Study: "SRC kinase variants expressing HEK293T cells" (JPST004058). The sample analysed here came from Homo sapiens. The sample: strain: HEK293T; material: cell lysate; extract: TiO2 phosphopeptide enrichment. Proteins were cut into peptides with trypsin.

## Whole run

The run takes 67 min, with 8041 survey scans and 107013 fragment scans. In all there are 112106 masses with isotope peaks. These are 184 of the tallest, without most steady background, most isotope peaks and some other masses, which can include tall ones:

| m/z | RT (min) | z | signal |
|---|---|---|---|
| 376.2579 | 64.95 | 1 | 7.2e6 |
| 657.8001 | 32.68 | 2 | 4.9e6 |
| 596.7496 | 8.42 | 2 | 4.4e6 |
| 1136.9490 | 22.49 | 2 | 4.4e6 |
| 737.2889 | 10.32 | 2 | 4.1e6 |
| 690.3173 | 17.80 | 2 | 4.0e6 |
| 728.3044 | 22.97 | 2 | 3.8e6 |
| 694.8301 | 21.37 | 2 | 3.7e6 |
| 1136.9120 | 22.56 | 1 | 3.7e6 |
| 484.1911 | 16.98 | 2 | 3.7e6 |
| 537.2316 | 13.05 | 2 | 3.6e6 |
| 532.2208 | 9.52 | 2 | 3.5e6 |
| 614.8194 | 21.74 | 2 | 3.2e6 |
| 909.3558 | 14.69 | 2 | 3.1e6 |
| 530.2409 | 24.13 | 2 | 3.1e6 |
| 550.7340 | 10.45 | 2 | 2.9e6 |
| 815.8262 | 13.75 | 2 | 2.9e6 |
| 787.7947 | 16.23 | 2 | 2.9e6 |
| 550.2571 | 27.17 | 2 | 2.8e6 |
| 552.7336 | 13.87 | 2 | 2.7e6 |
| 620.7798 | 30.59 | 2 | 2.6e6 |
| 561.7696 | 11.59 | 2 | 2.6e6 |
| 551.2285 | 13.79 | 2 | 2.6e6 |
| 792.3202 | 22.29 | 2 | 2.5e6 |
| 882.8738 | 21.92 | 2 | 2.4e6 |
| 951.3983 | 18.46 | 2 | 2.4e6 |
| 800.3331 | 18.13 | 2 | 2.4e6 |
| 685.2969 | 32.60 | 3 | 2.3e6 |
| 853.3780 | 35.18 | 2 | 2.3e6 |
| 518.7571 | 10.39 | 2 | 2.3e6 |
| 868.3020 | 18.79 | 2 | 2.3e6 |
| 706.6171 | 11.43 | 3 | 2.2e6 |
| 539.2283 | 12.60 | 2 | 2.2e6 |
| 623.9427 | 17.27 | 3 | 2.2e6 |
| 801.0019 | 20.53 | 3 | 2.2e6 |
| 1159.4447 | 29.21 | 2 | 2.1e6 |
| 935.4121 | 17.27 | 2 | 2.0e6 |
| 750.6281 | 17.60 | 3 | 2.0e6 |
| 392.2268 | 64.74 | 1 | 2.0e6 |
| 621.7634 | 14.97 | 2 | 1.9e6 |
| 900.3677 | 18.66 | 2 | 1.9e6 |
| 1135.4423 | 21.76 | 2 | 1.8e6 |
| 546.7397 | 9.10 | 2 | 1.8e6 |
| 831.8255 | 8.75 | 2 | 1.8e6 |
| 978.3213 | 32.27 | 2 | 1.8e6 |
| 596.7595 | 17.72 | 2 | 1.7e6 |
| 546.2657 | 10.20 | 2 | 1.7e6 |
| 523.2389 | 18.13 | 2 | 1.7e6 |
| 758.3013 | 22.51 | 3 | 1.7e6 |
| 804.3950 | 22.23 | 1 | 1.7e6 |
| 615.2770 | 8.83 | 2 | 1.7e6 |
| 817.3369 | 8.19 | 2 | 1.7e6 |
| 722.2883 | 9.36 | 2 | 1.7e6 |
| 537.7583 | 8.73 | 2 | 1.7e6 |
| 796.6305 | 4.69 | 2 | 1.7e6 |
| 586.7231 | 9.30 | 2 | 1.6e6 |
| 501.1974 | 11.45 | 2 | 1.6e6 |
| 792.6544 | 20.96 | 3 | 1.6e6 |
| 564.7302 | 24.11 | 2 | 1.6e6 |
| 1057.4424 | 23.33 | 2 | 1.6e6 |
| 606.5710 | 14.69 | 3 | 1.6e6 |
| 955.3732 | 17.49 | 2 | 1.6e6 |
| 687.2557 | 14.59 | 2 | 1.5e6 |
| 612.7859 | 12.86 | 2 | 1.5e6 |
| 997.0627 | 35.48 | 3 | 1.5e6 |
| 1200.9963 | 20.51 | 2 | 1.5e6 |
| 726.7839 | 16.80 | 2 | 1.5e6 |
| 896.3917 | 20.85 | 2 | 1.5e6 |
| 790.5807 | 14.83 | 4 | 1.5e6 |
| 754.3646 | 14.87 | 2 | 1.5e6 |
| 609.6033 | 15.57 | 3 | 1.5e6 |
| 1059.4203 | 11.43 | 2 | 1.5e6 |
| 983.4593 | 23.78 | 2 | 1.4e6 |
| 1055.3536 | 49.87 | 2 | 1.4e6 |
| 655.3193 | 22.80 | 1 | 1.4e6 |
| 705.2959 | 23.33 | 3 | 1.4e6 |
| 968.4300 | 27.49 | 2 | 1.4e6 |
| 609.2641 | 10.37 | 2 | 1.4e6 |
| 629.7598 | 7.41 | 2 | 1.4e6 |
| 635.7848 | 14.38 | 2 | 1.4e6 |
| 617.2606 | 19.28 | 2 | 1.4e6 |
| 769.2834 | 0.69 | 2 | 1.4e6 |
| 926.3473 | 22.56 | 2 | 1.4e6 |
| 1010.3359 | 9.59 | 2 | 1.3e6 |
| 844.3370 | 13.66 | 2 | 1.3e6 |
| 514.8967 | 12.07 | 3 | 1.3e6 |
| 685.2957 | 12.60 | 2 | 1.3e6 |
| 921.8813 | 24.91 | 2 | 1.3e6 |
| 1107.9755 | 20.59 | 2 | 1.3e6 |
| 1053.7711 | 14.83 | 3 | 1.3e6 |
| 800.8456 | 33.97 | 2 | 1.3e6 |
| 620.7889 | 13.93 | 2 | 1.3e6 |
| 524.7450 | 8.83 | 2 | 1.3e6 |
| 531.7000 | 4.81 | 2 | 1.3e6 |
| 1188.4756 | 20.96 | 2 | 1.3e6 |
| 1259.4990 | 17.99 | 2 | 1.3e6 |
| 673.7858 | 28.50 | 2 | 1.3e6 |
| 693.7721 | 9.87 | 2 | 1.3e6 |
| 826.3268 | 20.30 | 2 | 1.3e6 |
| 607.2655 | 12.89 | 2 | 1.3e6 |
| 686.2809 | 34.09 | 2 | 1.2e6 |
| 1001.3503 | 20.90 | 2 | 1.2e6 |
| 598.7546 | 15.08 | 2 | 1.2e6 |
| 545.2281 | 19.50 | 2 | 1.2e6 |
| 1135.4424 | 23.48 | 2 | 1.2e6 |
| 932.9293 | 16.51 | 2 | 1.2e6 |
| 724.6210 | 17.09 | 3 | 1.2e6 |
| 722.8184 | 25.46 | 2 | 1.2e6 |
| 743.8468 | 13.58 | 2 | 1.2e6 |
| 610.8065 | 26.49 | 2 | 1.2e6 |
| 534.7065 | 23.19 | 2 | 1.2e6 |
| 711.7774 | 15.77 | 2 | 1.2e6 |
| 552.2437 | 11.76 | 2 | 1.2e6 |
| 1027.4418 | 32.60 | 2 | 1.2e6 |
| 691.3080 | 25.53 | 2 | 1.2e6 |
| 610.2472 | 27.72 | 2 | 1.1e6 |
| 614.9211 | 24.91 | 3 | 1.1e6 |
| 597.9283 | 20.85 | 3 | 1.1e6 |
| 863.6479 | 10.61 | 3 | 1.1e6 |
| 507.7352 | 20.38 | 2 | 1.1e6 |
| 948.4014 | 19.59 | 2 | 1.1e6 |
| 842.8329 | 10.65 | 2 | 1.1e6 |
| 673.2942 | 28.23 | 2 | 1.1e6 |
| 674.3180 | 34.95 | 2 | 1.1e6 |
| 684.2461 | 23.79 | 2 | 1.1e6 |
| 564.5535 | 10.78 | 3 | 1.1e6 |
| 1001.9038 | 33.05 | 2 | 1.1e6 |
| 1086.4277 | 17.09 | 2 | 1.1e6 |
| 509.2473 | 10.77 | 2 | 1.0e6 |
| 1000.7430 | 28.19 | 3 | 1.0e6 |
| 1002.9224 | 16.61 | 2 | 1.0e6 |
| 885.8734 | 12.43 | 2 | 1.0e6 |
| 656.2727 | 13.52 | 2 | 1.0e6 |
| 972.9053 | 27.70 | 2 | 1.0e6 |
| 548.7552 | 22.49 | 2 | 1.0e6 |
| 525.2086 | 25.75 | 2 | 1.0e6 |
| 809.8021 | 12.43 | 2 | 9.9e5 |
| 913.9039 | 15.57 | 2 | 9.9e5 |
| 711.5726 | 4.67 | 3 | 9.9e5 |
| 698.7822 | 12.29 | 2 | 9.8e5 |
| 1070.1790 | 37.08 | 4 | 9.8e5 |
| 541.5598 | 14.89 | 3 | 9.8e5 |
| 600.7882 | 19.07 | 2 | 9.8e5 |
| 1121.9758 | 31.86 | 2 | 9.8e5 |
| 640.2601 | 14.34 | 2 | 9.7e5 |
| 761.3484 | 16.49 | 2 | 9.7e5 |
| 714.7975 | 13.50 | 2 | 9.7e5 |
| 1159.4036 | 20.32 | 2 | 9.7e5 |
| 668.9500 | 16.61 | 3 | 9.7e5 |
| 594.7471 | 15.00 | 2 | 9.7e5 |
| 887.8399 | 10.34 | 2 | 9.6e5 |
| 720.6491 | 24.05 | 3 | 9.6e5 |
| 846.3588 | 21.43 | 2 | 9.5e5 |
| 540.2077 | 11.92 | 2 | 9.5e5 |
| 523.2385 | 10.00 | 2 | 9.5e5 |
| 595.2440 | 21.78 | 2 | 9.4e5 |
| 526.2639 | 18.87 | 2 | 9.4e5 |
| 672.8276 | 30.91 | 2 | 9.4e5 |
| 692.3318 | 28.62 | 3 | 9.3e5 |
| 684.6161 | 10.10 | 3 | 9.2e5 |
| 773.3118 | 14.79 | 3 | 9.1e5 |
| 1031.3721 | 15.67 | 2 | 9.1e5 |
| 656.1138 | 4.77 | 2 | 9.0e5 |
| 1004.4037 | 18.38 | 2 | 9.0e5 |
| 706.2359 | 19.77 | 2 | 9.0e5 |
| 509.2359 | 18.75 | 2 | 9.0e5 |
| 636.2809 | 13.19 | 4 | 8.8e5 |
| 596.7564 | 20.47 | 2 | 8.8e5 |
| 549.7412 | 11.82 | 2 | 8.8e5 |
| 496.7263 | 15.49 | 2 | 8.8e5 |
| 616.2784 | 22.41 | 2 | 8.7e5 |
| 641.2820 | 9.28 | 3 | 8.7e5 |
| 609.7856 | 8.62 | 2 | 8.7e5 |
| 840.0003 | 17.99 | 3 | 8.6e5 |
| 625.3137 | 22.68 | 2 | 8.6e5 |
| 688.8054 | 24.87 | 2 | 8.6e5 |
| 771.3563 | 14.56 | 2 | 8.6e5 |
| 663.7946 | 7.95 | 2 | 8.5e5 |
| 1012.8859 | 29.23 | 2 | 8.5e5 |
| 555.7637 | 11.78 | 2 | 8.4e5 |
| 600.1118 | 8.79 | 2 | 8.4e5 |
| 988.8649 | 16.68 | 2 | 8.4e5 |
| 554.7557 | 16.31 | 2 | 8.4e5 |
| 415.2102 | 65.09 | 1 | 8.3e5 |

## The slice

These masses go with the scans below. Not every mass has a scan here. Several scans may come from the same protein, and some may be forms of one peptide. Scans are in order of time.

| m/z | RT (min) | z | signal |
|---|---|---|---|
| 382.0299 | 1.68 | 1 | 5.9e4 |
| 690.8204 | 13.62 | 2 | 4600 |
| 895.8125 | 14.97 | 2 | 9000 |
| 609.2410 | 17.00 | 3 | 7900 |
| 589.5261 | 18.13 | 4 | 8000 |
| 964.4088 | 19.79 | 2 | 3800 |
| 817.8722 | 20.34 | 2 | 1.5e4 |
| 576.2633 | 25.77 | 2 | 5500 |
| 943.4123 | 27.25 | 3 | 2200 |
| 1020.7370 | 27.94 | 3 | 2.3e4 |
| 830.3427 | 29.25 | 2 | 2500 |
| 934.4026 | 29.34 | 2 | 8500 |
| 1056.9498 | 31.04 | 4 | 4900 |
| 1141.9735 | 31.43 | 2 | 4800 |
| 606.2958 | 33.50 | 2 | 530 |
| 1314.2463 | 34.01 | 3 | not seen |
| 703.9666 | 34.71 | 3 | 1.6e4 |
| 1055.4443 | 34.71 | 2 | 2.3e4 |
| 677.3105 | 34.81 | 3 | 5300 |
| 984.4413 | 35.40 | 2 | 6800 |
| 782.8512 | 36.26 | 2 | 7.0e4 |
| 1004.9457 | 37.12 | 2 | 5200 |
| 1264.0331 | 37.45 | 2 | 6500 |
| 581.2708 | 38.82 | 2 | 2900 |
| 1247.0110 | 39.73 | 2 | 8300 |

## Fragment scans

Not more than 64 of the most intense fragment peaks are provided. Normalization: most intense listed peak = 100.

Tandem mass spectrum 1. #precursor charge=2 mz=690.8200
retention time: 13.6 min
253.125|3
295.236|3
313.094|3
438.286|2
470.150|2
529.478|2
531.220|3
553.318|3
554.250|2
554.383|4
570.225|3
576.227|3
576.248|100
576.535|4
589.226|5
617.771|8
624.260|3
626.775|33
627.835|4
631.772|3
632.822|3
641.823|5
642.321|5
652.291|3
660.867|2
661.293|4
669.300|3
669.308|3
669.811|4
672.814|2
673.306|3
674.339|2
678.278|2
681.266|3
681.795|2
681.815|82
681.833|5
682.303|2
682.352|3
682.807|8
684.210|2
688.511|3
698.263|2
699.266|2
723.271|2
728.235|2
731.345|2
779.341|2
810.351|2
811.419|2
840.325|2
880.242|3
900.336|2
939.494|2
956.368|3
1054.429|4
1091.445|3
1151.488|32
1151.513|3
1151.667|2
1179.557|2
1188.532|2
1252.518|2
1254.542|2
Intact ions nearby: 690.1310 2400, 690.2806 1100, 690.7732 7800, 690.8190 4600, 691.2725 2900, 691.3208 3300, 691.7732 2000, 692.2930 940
Peaks accounted for: 576.248 y(8)++; 681.815 precursor-H2O++; 626.775 y(9)++; 1151.488 y(8); 617.771 y(9)-H2O++; 642.321 precursor-H3PO4++ iso1; 641.823 precursor-H3PO4++; 1054.429 y(7); 553.318 y(4); 682.352 y(5); 956.368 b(7); 570.225 b(4); 681.266 b(5)-H2O; 682.303 precursor-NH3++; 811.419 y(6); 699.266 b(5); 1252.518 y(9)
Shortlist: {"KTPY[+79.9663]EEQLHR": 0.99}
From: Paired amphipathic helix protein Sin3b (SIN3B, O75182)

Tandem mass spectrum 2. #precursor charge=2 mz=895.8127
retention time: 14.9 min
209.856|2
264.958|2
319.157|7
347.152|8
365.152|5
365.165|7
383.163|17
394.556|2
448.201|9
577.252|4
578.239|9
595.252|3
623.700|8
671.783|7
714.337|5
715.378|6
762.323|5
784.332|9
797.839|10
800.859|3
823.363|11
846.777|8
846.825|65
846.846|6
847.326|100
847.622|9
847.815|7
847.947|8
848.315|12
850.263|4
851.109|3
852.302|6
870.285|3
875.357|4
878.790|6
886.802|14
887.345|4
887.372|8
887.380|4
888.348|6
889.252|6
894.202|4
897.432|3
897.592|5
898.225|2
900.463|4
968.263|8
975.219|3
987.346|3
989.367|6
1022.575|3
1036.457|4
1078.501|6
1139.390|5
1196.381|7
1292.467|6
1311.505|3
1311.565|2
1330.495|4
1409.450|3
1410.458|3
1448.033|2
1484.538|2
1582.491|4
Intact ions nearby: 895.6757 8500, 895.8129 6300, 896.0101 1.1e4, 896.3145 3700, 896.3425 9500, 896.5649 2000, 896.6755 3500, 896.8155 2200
Peaks accounted for: 847.326 precursor-H3PO4++ iso1; 846.825 precursor-H3PO4++; 383.163 b(4); 886.802 precursor-H2O++; 823.363 b(8); 448.201 y(4); 968.263 y(8); 1196.381 y(10); 319.157 y(3); 365.152 b(4)-H2O; 577.252 y(5); 1582.491 y(14); 595.252 b(6); 870.285 y(8)-H3PO4; 1484.538 y(14)-H3PO4
Shortlist: {"AHSSPDLDS[+79.9663]GS[+79.9663]EEDGK": 0.90}
From: Leucine-rich repeats and immunoglobulin-like domains protein 3 (LRIG3, Q6UXM1)

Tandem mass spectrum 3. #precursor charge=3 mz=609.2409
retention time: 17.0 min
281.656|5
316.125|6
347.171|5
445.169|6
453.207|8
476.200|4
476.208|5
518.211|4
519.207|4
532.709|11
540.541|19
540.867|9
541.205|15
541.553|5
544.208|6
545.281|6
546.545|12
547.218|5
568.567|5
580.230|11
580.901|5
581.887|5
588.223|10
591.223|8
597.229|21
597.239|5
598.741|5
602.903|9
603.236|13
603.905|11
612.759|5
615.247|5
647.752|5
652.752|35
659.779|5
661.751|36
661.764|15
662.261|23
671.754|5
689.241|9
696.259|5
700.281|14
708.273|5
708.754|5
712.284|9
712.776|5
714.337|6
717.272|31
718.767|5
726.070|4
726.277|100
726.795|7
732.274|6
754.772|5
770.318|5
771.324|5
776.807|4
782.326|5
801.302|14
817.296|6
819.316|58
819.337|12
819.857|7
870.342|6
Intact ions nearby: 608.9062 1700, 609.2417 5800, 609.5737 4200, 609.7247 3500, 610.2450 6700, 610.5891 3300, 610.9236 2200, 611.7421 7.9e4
Peaks accounted for: 726.277 y(12)++; 819.316 y(13)++; 661.751 y(11)++; 652.752 y(11)-H2O++; 717.272 y(12)-H2O++; 597.229 y(10)++; 603.236 precursor-H2O+++; 546.545 y(13)+++; 580.230 y(14)+++; 532.709 y(9)++; 588.223 y(10)-H2O++; 445.169 int WEE; 817.296 b(14)-H2O++; 545.281 y(5)-NH3; 615.247 b(5)-H2O; 347.171 a(3); 281.656 y(5)++
Shortlist: {"STWEEEDSGY[+79.9663]GSSRR": 0.70, "STWEEEDS[+79.9663]GYGSSRR": 0.10}
From: Pre-mRNA-splicing factor ATP-dependent RNA helicase PRP16 (DHX38, Q92620)

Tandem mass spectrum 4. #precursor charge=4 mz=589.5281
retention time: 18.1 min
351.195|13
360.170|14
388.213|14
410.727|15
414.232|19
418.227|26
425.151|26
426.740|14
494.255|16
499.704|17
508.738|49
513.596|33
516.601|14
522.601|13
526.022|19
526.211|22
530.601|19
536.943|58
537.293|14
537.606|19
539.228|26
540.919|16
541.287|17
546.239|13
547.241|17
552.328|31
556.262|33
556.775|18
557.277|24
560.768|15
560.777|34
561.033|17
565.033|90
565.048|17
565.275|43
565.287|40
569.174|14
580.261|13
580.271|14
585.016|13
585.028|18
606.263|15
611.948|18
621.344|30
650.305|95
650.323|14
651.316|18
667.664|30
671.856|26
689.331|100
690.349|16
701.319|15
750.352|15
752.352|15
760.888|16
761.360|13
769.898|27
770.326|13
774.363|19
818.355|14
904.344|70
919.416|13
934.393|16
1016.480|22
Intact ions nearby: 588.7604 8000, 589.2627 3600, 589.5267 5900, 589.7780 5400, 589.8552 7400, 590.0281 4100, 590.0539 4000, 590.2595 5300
Peaks accounted for: 689.331 y(6); 650.305 b(5); 565.033 precursor-H3PO4++++; 508.738 y(9)++; 565.287 precursor-H3PO4++++ iso1; 556.262 b(14)+++; 513.596 y(14)+++; 552.328 b(5)-H3PO4; 769.898 y(14)++; 425.151 b(3); 557.277 b(10)-H3PO4++; 1016.480 y(9); 414.232 y(4)-H2O; 585.028 precursor-H2O++++; 760.888 y(14)-H2O++; 606.263 b(10)++; 360.170 b(6)-H3PO4++; 818.355 y(7); 919.416 y(8)
Shortlist: {"TRS[+79.9663]PKS[+79.9663]PTPVKPTEPC[+57.0215]TPSK": 0.45, "TRS[+79.9663]PKSPT[+79.9663]PVKPTEPC[+57.0215]TPSK": 0.20, "T[+79.9663]RSPKS[+79.9663]PTPVKPTEPC[+57.0215]TPSK": 0.15, "TRSPKS[+79.9663]PT[+79.9663]PVKPTEPC[+57.0215]TPSK": 0.05}
From: BCL-6 corepressor-like protein 1 (BCORL1, Q5H9F3)

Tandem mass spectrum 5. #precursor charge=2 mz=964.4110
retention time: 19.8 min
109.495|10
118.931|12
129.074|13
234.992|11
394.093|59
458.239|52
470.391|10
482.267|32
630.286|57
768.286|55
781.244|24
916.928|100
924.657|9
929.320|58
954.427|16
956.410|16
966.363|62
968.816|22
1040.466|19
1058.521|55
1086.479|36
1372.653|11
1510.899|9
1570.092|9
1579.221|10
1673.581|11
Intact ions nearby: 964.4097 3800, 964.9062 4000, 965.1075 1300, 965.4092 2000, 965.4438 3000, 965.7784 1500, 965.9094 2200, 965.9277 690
Peaks accounted for: 630.286 y(6); 458.239 y(4); 1086.479 y(11)
Shortlist: {"ASATSVS[+79.9663]SAGEQAAGDPEGR": 0.30, "ASATS[+79.9663]VSSAGEQAAGDPEGR": 0.15, "ASATSVSS[+79.9663]AGEQAAGDPEGR": 0.05}
From: Pantothenate kinase 2, mitochondrial (PANK2, Q9BZ23), if the peptide is right

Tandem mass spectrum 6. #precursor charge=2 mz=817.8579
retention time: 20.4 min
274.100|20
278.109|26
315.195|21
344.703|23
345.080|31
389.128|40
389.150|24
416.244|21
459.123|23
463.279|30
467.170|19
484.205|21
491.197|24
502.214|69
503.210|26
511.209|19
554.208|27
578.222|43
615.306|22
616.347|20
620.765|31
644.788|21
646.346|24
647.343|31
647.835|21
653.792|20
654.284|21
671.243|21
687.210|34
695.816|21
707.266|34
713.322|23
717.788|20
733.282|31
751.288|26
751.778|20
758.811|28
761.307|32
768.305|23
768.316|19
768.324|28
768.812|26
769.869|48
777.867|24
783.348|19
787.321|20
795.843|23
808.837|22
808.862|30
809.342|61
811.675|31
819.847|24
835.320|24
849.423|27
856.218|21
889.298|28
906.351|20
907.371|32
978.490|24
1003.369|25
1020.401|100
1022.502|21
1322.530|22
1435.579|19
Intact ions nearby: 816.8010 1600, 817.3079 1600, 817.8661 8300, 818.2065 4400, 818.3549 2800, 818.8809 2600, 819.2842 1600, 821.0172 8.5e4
Peaks accounted for: 1020.401 y(8); 502.214 b(5); 809.342 precursor-NH3++; 578.222 y(4); 389.128 int SDGE; 707.266 y(5); 761.307 y(13)++; 1003.369 y(8)-NH3; 835.320 y(6); 491.197 y(3); 615.306 b(6); 808.837 precursor-H2O++; 484.205 b(5)-H2O; 717.788 y(12)++; 906.351 y(7); 783.348 b(8)-NH3
Shortlist: {"LSDGEINAQESTY[+79.9663]K": 0.90}
From: Glutamine and serine-rich protein 1 (QSER1, Q2KHR3)

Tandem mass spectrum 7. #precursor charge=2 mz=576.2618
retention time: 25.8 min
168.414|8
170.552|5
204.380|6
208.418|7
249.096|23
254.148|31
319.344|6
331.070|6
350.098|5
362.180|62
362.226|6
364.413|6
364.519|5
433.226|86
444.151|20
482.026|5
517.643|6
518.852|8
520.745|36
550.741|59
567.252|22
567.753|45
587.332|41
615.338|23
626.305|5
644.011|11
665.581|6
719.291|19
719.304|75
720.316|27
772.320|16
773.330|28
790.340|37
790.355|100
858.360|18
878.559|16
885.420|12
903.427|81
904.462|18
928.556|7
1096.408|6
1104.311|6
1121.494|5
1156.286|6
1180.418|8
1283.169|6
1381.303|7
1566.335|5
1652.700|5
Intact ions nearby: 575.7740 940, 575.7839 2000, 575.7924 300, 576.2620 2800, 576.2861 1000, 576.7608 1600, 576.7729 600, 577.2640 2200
Peaks accounted for: 433.226 b(4); 903.427 y(7); 719.304 y(5); 362.180 b(3); 567.753 precursor-NH3++; 790.340 y(6); 520.745 y(8)++; 249.096 b(2); 567.252 precursor-H2O++; 444.151 int SIY[+79.9663]; 858.360 b(7)-H2O; 772.320 y(6)-H2O; 885.420 y(7)-H2O
Shortlist: {"[-17.0265]-QHLASIY[+79.9663]EK": 0.99}
From: COP9 signalosome complex subunit 4 (COPS4, Q9BT78)

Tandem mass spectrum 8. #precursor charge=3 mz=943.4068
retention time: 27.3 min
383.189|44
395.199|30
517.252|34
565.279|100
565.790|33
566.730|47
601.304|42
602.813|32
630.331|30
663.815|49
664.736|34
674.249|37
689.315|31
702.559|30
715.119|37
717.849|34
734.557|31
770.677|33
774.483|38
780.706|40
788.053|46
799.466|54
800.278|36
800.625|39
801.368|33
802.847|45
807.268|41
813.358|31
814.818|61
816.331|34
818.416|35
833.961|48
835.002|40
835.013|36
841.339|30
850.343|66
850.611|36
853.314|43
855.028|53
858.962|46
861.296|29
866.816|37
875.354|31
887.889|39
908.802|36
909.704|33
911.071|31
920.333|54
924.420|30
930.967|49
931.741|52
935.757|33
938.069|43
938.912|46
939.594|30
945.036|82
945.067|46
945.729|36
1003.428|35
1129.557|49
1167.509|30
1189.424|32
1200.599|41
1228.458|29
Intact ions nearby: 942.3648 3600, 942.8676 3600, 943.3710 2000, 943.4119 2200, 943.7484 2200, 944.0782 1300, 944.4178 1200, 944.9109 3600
Peaks accounted for: 565.279 y(10)++; 850.343 b(15)++; 814.818 b(14)++; 1129.557 y(10); 938.912 y(17)++; 383.189 int APVD; 1200.599 y(11); 818.416 y(7); 1003.428 y(18)++; 517.252 y(4); 841.339 b(15)-H2O++; 1167.509 y(21)++; 630.331 y(5)
Shortlist: {"KQS[+79.9663]ATNLESEEDSEAPVDSTLNNNR": 0.60, "KQSAT[+79.9663]NLESEEDSEAPVDSTLNNNR": 0.25}
From: Glutamine and serine-rich protein 1 (QSER1, Q2KHR3)

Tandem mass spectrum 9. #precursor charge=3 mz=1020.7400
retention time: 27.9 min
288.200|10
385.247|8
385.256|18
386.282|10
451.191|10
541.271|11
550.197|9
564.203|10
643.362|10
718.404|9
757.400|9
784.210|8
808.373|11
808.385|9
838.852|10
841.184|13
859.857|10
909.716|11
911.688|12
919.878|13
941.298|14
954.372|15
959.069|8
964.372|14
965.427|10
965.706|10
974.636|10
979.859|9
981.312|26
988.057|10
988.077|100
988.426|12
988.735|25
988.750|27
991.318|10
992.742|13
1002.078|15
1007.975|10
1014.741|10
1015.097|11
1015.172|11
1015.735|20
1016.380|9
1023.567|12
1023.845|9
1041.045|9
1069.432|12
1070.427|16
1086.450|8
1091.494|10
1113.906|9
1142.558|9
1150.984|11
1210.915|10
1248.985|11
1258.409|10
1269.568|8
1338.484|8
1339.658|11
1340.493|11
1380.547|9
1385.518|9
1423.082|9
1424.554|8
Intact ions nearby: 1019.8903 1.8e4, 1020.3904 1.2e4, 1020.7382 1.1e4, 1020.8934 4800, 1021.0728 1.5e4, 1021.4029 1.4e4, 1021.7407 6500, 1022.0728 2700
Peaks accounted for: 988.077 precursor-H3PO4+++; 385.256 y(3); 288.200 y(2); 838.852 y(15)++; 1014.741 precursor-H2O+++; 979.859 b(17)++; 1338.484 b(23)++
Shortlist: {"SQSDLDDQHDY[+79.9663]DSVASDEDTDQEPLR": 0.20, "S[+79.9663]QSDLDDQHDYDSVASDEDTDQEPLR": 0.10, "SQSDLDDQHDYDSVAS[+79.9663]DEDTDQEPLR": 0.10, "SQSDLDDQHDYDSVASDEDT[+79.9663]DQEPLR": 0.10}
From: ARF GTPase-activating protein GIT1 (GIT1, Q9Y2X7), if the peptide is right

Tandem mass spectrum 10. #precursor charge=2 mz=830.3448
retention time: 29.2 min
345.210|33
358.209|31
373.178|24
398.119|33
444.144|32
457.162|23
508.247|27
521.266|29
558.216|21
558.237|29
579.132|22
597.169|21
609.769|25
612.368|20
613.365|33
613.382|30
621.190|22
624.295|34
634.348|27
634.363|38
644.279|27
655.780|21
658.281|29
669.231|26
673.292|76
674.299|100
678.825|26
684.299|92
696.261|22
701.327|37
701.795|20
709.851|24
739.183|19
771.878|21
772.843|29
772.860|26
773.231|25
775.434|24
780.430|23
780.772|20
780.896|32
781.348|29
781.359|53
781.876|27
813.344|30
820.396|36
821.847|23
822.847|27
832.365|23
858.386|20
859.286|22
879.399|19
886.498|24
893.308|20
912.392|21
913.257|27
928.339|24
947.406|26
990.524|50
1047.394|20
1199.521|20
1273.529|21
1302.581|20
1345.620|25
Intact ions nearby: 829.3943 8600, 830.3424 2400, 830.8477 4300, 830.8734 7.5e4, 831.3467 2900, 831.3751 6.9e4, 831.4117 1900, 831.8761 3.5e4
Peaks accounted for: 781.359 precursor-H3PO4++; 990.524 y(8); 634.363 y(5); 358.209 y(3); 521.266 y(4); 913.257 b(7); 1345.620 y(11)-H2O; 928.339 b(8)-H3PO4
Shortlist: {"S[+79.9663]EDEENEIIYNPK": 0.70}
From: Splicing factor 3A subunit 3 (SF3A3, Q12874), if the peptide is right

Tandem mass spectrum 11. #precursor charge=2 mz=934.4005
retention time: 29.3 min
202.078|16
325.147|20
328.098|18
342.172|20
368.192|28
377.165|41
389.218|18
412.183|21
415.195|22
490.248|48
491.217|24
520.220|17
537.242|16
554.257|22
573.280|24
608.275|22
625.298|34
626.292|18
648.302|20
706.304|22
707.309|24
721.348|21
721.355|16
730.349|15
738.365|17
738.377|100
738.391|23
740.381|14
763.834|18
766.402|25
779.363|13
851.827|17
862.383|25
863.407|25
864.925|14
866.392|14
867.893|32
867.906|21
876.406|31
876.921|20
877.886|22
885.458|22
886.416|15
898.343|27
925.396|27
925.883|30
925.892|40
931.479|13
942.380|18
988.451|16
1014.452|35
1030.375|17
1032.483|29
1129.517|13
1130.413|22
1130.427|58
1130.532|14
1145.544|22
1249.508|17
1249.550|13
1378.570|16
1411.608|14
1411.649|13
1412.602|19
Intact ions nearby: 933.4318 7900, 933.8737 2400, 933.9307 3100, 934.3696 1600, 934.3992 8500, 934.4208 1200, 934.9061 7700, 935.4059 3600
Peaks accounted for: 738.377 b(8); 1130.427 y(9); 490.248 y(4); 377.165 y(3); 925.892 precursor-NH3++; 625.298 b(7); 925.396 precursor-H2O++; 862.383 y(7); 573.280 y(10)-H3PO4++; 1145.544 y(10)-H3PO4; 608.275 b(7)-NH3; 554.257 b(6); 706.304 y(12)++; 325.147 b(4)-H2O; 1412.602 y(12) iso1; 1249.508 b(12); 721.355 b(8)-NH3; 1378.570 b(13); 1411.608 y(12)
Shortlist: {"GGIDNPAITS[+79.9663]DQELDDK": 0.80, "GGIDNPAIT[+79.9663]SDQELDDK": 0.15}
From: Rho GTPase-activating protein 5 (ARHGAP5, Q13017)

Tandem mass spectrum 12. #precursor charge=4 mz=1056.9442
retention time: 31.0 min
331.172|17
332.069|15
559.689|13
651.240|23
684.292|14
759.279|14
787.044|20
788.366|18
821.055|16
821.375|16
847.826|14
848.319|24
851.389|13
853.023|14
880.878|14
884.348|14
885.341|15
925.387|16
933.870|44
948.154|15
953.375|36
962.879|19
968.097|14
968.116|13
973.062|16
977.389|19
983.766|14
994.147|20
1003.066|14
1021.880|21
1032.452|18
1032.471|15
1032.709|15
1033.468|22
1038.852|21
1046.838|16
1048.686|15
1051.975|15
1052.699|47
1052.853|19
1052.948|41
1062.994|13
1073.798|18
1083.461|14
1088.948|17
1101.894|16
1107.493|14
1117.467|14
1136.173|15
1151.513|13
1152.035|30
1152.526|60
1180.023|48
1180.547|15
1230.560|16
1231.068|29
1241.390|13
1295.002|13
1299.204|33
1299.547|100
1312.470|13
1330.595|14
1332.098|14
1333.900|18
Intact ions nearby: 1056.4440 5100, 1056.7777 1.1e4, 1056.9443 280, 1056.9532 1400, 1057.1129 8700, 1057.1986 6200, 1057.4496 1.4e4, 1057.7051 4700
Peaks accounted for: 1299.547 y(36)+++ iso1; 1180.023 y(21)++; 1052.699 precursor-NH3++++; 1052.948 precursor-NH3++++ iso1; 1299.204 y(36)+++; 1231.068 y(22)++ iso1; 651.240 b(6); 977.389 b(10); 1032.452 precursor-H3PO4++++; 1230.560 y(22)++; 1136.173 y(31)+++; 1032.709 precursor-H3PO4++++ iso1; 1083.461 y(29)+++; 1330.595 y(11); 851.389 y(14)++; 1151.513 y(20)++
Shortlist: {"TEVPGS[+79.9663]PAGTEGNC[+57.0215]QEATGPSTVDTQNEPLDMKEPDEEK": 0.50, "T[+79.9663]EVPGSPAGTEGNC[+57.0215]QEATGPSTVDTQNEPLDMKEPDEEK": 0.05}
From: Leucine-rich repeat flightless-interacting protein 1 (LRRFIP1, Q32MZ4), if the peptide is right

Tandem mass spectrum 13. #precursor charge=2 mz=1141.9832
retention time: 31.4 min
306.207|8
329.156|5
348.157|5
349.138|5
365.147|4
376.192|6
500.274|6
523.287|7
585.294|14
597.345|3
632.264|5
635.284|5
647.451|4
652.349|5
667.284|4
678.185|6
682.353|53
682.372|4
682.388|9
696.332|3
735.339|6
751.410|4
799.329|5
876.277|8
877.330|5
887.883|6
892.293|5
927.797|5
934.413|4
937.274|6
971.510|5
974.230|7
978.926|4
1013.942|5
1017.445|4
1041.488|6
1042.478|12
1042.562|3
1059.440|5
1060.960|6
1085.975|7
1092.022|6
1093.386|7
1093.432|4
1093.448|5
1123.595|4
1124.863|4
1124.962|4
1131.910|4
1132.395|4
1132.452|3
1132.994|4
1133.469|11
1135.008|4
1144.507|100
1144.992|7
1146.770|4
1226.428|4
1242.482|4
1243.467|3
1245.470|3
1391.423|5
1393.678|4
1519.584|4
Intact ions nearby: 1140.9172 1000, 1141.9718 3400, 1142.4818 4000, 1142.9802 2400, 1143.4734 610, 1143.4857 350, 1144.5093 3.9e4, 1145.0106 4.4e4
Peaks accounted for: 682.353 y(6); 585.294 y(5); 1133.469 precursor-NH3++; 876.277 b(7)-NH3; 1041.488 y(9); 632.264 b(6)-H2O; 365.147 b(3); 1242.482 b(10)
Shortlist: {"YNSLDGY[+79.9663]YSVAC[+57.0215]QPPSEPR": 0.30, "YNSLDGYY[+79.9663]SVAC[+57.0215]QPPSEPR": 0.15, "YNSLDGYYS[+79.9663]VAC[+57.0215]QPPSEPR": 0.10}
From: Roquin-2 (RC3H2, Q9HBD1), if the peptide is right

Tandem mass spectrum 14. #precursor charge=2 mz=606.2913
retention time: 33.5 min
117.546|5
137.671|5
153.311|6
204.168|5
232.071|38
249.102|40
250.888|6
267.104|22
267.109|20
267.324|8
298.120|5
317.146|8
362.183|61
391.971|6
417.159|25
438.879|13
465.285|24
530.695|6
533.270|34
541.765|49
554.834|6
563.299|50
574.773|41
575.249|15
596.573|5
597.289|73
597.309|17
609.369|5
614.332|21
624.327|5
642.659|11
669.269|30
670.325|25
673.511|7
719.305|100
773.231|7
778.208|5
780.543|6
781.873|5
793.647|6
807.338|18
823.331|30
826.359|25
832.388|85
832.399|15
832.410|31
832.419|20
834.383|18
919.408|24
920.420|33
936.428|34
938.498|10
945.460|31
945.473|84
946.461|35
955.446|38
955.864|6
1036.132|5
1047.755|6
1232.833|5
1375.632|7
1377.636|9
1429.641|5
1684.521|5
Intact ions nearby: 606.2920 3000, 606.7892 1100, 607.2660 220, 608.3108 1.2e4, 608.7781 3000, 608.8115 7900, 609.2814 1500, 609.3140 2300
Peaks accounted for: 719.305 y(5); 832.388 y(6); 945.473 y(7); 597.289 precursor-H2O++; 362.183 b(3)-H2O; 541.765 y(8)++; 249.102 b(2)-H2O; 936.428 b(7); 823.331 b(6); 267.109 b(2)
Shortlist: {"EHLLSY[+79.9663]LEK": 0.98}
From: Tropomodulin-3 (TMOD3, Q9NYL9)

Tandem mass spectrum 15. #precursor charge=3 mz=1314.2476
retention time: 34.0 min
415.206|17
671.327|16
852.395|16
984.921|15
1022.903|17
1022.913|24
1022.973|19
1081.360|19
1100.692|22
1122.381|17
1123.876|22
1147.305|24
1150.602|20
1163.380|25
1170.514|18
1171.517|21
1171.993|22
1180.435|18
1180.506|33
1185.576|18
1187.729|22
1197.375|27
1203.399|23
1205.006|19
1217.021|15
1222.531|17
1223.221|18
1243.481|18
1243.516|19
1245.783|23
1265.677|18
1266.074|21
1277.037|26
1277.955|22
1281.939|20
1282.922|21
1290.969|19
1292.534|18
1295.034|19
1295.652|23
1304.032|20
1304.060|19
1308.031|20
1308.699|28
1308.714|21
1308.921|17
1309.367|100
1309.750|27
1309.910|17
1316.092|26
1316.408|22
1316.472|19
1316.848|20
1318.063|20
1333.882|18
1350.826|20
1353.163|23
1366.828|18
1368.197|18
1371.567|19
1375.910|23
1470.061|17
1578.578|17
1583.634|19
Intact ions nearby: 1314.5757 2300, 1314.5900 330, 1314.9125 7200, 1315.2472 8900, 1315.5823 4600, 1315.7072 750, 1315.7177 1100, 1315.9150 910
Peaks accounted for: 1277.037 y(22)-H2O++; 1022.913 y(17)++; 1171.517 y(20)++; 671.327 b(7)
Shortlist: {"VQGEAVSNIQENTQTPTVQEESEEEEVDET[+79.9663]GVEVK": 0.20, "VQGEAVSNIQENTQTPTVQEES[+79.9663]EEEEVDETGVEVK": 0.15, "VQGEAVSNIQENTQT[+79.9663]PTVQEESEEEEVDETGVEVK": 0.10, "VQGEAVS[+79.9663]NIQENTQTPTVQEESEEEEVDETGVEVK": 0.05}
From: Nascent polypeptide-associated complex subunit alpha (NACA, Q13765), if the peptide is right

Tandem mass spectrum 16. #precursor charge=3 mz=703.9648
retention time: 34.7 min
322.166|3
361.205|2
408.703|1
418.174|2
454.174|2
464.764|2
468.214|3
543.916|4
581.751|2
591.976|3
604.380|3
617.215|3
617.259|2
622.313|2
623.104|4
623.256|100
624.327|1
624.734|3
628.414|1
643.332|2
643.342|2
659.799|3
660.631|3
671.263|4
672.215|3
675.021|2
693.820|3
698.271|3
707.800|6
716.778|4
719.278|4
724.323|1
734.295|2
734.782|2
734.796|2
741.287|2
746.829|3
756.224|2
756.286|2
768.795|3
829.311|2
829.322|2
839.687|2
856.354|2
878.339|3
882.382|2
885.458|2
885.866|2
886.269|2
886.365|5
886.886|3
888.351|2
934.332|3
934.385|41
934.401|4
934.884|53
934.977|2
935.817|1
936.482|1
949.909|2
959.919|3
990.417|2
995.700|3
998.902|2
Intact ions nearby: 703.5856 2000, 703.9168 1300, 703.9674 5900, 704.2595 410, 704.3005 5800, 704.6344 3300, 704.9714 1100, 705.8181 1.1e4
Peaks accounted for: 623.256 y(13)+++; 934.884 y(13)++ iso1; 934.385 y(13)++; 707.800 y(10)++; 322.166 y(5)++; 885.866 y(12)++; 734.796 b(10)++ iso1; 643.332 y(5); 361.205 y(2); 734.295 b(10)++; 998.902 y(14)++; 829.311 y(11)++
Shortlist: {"LEPLY[+79.9663]NRY[+79.9663]EEPNAWR": 0.99}
From: ATP-dependent RNA helicase DHX8 (DHX8, Q14562)

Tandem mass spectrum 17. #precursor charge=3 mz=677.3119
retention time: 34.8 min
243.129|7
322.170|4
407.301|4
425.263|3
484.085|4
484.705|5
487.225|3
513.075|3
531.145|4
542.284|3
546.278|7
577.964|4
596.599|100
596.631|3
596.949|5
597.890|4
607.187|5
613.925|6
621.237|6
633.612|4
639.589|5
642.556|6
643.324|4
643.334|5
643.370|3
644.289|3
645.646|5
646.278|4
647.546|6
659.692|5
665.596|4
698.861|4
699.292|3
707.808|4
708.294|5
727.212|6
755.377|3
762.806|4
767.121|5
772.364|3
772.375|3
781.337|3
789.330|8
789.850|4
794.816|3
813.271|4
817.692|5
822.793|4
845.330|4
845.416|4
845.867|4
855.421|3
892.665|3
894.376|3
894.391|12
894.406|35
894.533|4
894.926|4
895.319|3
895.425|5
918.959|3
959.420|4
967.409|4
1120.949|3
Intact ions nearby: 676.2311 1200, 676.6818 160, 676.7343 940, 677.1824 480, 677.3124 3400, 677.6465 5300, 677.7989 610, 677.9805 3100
Against scan 16, the neutral mass is about 79.96 Da lighter. The peaks in common include that scan's y(5), y(5)++ and y(10)++. Shifted by that mass, divided by the ion's charge: that scan's y(11)++ to 789.330, y(13)++ to 894.406, y(13)+++ to 596.599.
Peaks accounted for: 596.599 y(13)+++; 894.406 y(13)++; 789.330 y(11)++; 546.278 y(4); 243.129 b(2); 643.334 y(5); 707.808 y(10)++; 845.867 y(12)++; 322.170 y(5)++; 699.292 y(10)-NH3++; 772.375 y(6)
Shortlist: {"LEPLYNRY[+79.9663]EEPNAWR": 0.90, "LEPLY[+79.9663]NRYEEPNAWR": 0.10}
From: ATP-dependent RNA helicase DHX8 (DHX8, Q14562)

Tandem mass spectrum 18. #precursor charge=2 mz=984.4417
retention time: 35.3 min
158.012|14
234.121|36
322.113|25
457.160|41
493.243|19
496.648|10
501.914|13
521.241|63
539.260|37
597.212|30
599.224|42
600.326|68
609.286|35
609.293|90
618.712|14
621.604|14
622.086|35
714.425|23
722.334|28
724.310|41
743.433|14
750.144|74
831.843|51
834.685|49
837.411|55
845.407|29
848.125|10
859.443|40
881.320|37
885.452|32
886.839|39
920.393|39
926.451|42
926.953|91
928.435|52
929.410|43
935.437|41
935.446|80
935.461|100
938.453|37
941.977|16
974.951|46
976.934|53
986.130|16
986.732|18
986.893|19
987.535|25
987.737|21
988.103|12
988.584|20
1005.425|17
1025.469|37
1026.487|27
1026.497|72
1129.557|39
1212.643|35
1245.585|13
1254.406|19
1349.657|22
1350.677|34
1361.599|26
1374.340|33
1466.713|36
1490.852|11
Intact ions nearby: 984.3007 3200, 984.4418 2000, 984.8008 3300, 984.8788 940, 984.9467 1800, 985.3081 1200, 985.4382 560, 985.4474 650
Peaks accounted for: 935.446 precursor-H3PO4++; 521.241 b(5)-H3PO4; 837.411 y(7); 724.310 y(6); 938.453 y(8); 1025.469 y(9); 609.286 y(5); 1349.657 y(12)
Shortlist: {"LHSS[+79.9663]NPNLSTLDFGEEK": 0.45, "LHS[+79.9663]SNPNLSTLDFGEEK": 0.40}
From: Oxysterol-binding protein-related protein 3 (OSBPL3, Q9H4L5)

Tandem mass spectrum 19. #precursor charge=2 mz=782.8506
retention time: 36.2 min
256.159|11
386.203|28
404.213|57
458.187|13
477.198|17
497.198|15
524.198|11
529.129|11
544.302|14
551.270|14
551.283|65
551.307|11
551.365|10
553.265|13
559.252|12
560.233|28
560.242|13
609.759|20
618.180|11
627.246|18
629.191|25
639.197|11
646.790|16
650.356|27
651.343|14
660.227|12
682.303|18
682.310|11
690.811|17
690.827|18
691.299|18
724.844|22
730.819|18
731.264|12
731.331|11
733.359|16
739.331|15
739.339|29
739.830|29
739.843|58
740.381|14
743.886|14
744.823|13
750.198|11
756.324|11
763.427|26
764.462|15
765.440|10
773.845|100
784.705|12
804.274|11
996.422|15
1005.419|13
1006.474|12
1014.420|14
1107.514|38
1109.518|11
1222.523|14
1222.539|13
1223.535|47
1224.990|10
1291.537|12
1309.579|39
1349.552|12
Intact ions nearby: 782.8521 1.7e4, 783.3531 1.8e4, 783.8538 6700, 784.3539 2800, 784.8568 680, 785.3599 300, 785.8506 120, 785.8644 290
Peaks accounted for: 773.845 precursor-H2O++; 551.283 y(5); 404.213 y(4); 1309.579 y(11); 1107.514 y(9); 386.203 y(4)-H2O; 650.356 y(6); 763.427 y(7); 682.303 y(12)-NH3++; 730.819 y(13)-NH3++; 690.811 y(12)++; 739.331 y(13)++; 996.422 b(9)-H2O; 1014.420 b(9); 1222.539 y(10); 458.187 b(5); 1291.537 y(11)-H2O; 1006.474 y(8)
Shortlist: {"SPASDTY[+79.9663]IVFGEAK": 0.99}
From: Nascent polypeptide-associated complex subunit alpha (NACA, Q13765)

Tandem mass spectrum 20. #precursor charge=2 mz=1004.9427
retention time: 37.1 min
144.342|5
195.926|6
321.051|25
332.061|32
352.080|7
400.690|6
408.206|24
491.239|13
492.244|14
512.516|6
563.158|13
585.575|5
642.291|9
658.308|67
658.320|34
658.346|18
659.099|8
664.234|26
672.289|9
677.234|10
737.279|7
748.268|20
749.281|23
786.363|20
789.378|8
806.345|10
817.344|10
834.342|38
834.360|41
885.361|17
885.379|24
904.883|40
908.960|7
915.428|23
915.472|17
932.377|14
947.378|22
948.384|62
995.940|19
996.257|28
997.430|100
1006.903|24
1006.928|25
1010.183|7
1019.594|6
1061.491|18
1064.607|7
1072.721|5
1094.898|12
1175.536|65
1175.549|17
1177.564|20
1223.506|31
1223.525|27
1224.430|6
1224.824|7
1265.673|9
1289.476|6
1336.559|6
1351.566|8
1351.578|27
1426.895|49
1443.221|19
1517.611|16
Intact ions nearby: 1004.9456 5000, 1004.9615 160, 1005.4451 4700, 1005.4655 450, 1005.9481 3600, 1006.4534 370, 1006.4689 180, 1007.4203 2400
Peaks accounted for: 948.384 b(8); 904.883 y(15)++; 834.342 b(7); 658.320 y(6); 1223.506 b(10); 786.363 y(7); 995.940 precursor-H2O++; 1061.491 y(9); 1175.549 y(10); 492.244 b(5); 806.345 a(7); 1351.566 b(11)
Shortlist: {"SLGYAY[+79.9663]VNFQQPADAER": 0.85}
From: Polyadenylate-binding protein 1 (PABPC1, P11940) (or a close relative)

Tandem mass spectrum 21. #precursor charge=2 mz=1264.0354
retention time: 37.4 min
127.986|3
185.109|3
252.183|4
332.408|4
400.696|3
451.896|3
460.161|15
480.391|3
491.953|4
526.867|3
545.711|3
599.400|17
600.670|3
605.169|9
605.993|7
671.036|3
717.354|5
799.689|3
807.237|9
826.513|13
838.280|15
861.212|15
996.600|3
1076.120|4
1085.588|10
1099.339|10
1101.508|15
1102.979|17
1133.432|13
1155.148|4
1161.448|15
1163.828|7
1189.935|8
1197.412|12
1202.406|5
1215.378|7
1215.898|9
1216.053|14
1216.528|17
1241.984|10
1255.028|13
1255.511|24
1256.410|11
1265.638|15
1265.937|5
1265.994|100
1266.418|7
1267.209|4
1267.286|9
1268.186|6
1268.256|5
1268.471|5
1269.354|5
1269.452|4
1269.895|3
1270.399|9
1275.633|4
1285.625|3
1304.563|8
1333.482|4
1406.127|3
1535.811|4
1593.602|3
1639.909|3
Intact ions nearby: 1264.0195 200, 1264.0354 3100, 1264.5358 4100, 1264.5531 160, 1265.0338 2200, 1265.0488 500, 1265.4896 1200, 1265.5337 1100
Peaks accounted for: 1255.511 precursor-NH3++; 826.513 y(8); 1255.028 precursor-H2O++; 1099.339 b(10); 1085.588 y(11); 605.169 b(6); 807.237 b(8)
Shortlist: {"HGS[+79.9663]GADSDYENTQSGDPLLGLEGK": 0.50, "HGSGADS[+79.9663]DYENTQSGDPLLGLEGK": 0.05}
From: ARF GTPase-activating protein GIT1 (GIT1, Q9Y2X7), if the peptide is right

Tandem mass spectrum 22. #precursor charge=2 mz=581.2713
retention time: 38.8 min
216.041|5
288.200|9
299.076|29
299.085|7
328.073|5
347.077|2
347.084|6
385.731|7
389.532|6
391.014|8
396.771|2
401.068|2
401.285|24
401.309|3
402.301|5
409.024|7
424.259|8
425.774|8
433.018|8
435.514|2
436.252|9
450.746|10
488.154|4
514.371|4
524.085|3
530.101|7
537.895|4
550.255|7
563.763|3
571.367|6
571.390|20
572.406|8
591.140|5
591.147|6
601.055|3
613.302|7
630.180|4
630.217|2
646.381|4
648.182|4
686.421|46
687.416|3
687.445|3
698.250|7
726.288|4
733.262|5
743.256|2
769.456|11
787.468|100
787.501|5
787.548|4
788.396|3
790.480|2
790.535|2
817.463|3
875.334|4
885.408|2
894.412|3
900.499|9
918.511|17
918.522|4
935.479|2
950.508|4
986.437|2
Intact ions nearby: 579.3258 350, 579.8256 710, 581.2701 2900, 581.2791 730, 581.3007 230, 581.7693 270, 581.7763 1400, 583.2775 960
Peaks accounted for: 787.468 y(7); 686.421 y(6); 401.285 y(3); 571.390 y(5); 918.511 y(8); 769.456 y(7)-H2O; 450.746 y(8)-H2O++; 288.200 y(2); 900.499 y(8)-H2O; 385.731 y(7)-NH3++; 347.084 a(2); 591.147 b(4); 216.041 a(1); 648.182 b(5); 514.371 y(4); 743.256 b(6)-H2O
Shortlist: {"Y[+79.9663]MTDGILLR": 0.99}
From: Pre-mRNA-splicing factor ATP-dependent RNA helicase PRP16 (DHX38, Q92620)

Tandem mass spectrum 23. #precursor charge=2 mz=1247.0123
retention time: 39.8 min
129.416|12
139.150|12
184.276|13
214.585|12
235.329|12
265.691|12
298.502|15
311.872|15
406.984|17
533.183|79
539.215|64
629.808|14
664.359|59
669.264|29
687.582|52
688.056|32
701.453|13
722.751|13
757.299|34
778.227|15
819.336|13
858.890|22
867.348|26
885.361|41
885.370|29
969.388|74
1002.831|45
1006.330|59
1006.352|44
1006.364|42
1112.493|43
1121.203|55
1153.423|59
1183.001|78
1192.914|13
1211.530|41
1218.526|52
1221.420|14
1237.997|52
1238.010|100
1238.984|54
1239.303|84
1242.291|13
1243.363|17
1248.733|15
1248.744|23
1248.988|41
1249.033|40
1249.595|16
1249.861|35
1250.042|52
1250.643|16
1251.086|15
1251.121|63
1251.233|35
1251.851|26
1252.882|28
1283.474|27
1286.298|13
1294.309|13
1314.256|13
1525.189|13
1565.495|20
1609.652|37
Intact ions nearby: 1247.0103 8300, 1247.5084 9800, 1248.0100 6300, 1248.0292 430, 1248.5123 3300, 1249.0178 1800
Peaks accounted for: 539.215 b(5)-H2O; 1153.423 y(9); 1237.997 precursor-H2O++; 1006.352 y(8); 1112.493 b(10); 885.361 b(8); 757.299 b(7); 867.348 b(8)-H2O
Shortlist: {"ENPSEEAQNLVEFTDEEGY[+79.9663]GR": 0.90}
From: Splicing factor 3A subunit 3 (SF3A3, Q12874)

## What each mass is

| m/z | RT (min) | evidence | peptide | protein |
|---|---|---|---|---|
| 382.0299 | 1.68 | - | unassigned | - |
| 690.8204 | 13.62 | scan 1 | KTPY[+79.9663]EEQLHR | SIN3B |
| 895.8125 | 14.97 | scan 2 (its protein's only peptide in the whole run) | AHSSPDLDS[+79.9663]GS[+79.9663]EEDGK | LRIG3 (rests on one peptide) |
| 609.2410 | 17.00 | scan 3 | STWEEEDSGY[+79.9663]GSSRR (site uncertain) | DHX38 |
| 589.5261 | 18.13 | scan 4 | TRS[+79.9663]PKS[+79.9663]PTPVKPTEPC[+57.0215]TPSK (site uncertain) | BCORL1 |
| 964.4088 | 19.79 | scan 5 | ASATSVS[+79.9663]SAGEQAAGDPEGR (only a guess) | PANK2, if the peptide is right |
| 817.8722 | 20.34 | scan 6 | LSDGEINAQESTY[+79.9663]K | QSER1 |
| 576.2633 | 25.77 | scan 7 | [-17.0265]-QHLASIY[+79.9663]EK | COPS4 |
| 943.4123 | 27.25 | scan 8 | KQS[+79.9663]ATNLESEEDSEAPVDSTLNNNR (site uncertain) | QSER1 |
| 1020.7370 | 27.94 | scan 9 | SQSDLDDQHDY[+79.9663]DSVASDEDTDQEPLR (only a guess) | GIT1, if the peptide is right |
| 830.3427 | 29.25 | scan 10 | S[+79.9663]EDEENEIIYNPK (uncertain) | SF3A3, if the peptide is right |
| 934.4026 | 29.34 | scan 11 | GGIDNPAITS[+79.9663]DQELDDK (site uncertain) | ARHGAP5 |
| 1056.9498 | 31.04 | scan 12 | TEVPGS[+79.9663]PAGTEGNC[+57.0215]QEATGPSTVDTQNEPLDMKEPDEEK (uncertain) | LRRFIP1, if the peptide is right |
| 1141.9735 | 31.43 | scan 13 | YNSLDGY[+79.9663]YSVAC[+57.0215]QPPSEPR (only a guess) | RC3H2, if the peptide is right |
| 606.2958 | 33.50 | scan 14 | EHLLSY[+79.9663]LEK | TMOD3 |
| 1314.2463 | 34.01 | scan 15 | VQGEAVSNIQENTQTPTVQEESEEEEVDET[+79.9663]GVEVK (only a guess) | NACA, if the peptide is right |
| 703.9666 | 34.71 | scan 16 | LEPLY[+79.9663]NRY[+79.9663]EEPNAWR | DHX8 |
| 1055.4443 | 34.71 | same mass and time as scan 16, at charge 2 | LEPLY[+79.9663]NRY[+79.9663]EEPNAWR | DHX8 |
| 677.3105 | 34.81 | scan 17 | LEPLYNRY[+79.9663]EEPNAWR (site uncertain) | DHX8 |
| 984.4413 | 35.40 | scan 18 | LHSS[+79.9663]NPNLSTLDFGEEK (site uncertain) | OSBPL3 |
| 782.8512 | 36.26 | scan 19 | SPASDTY[+79.9663]IVFGEAK | NACA |
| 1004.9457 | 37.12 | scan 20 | SLGYAY[+79.9663]VNFQQPADAER | PABPC1 (or a close relative) |
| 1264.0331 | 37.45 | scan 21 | HGS[+79.9663]GADSDYENTQSGDPLLGLEGK (uncertain) | GIT1, if the peptide is right |
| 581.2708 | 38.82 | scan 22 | Y[+79.9663]MTDGILLR | DHX38 |
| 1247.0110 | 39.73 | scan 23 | ENPSEEAQNLVEFTDEEGY[+79.9663]GR | SF3A3 |

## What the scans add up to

- Scans 3 and 22: 2 peptides of Pre-mRNA-splicing factor ATP-dependent RNA helicase PRP16 (DHX38, Q92620). These scans cover residues 213-227 and 627-635 of its 1227 residues.
- Scans 6 and 8: 2 peptides of Glutamine and serine-rich protein 1 (QSER1, Q2KHR3). These scans cover residues 585-598 and 979-1003 of its 1735 residues.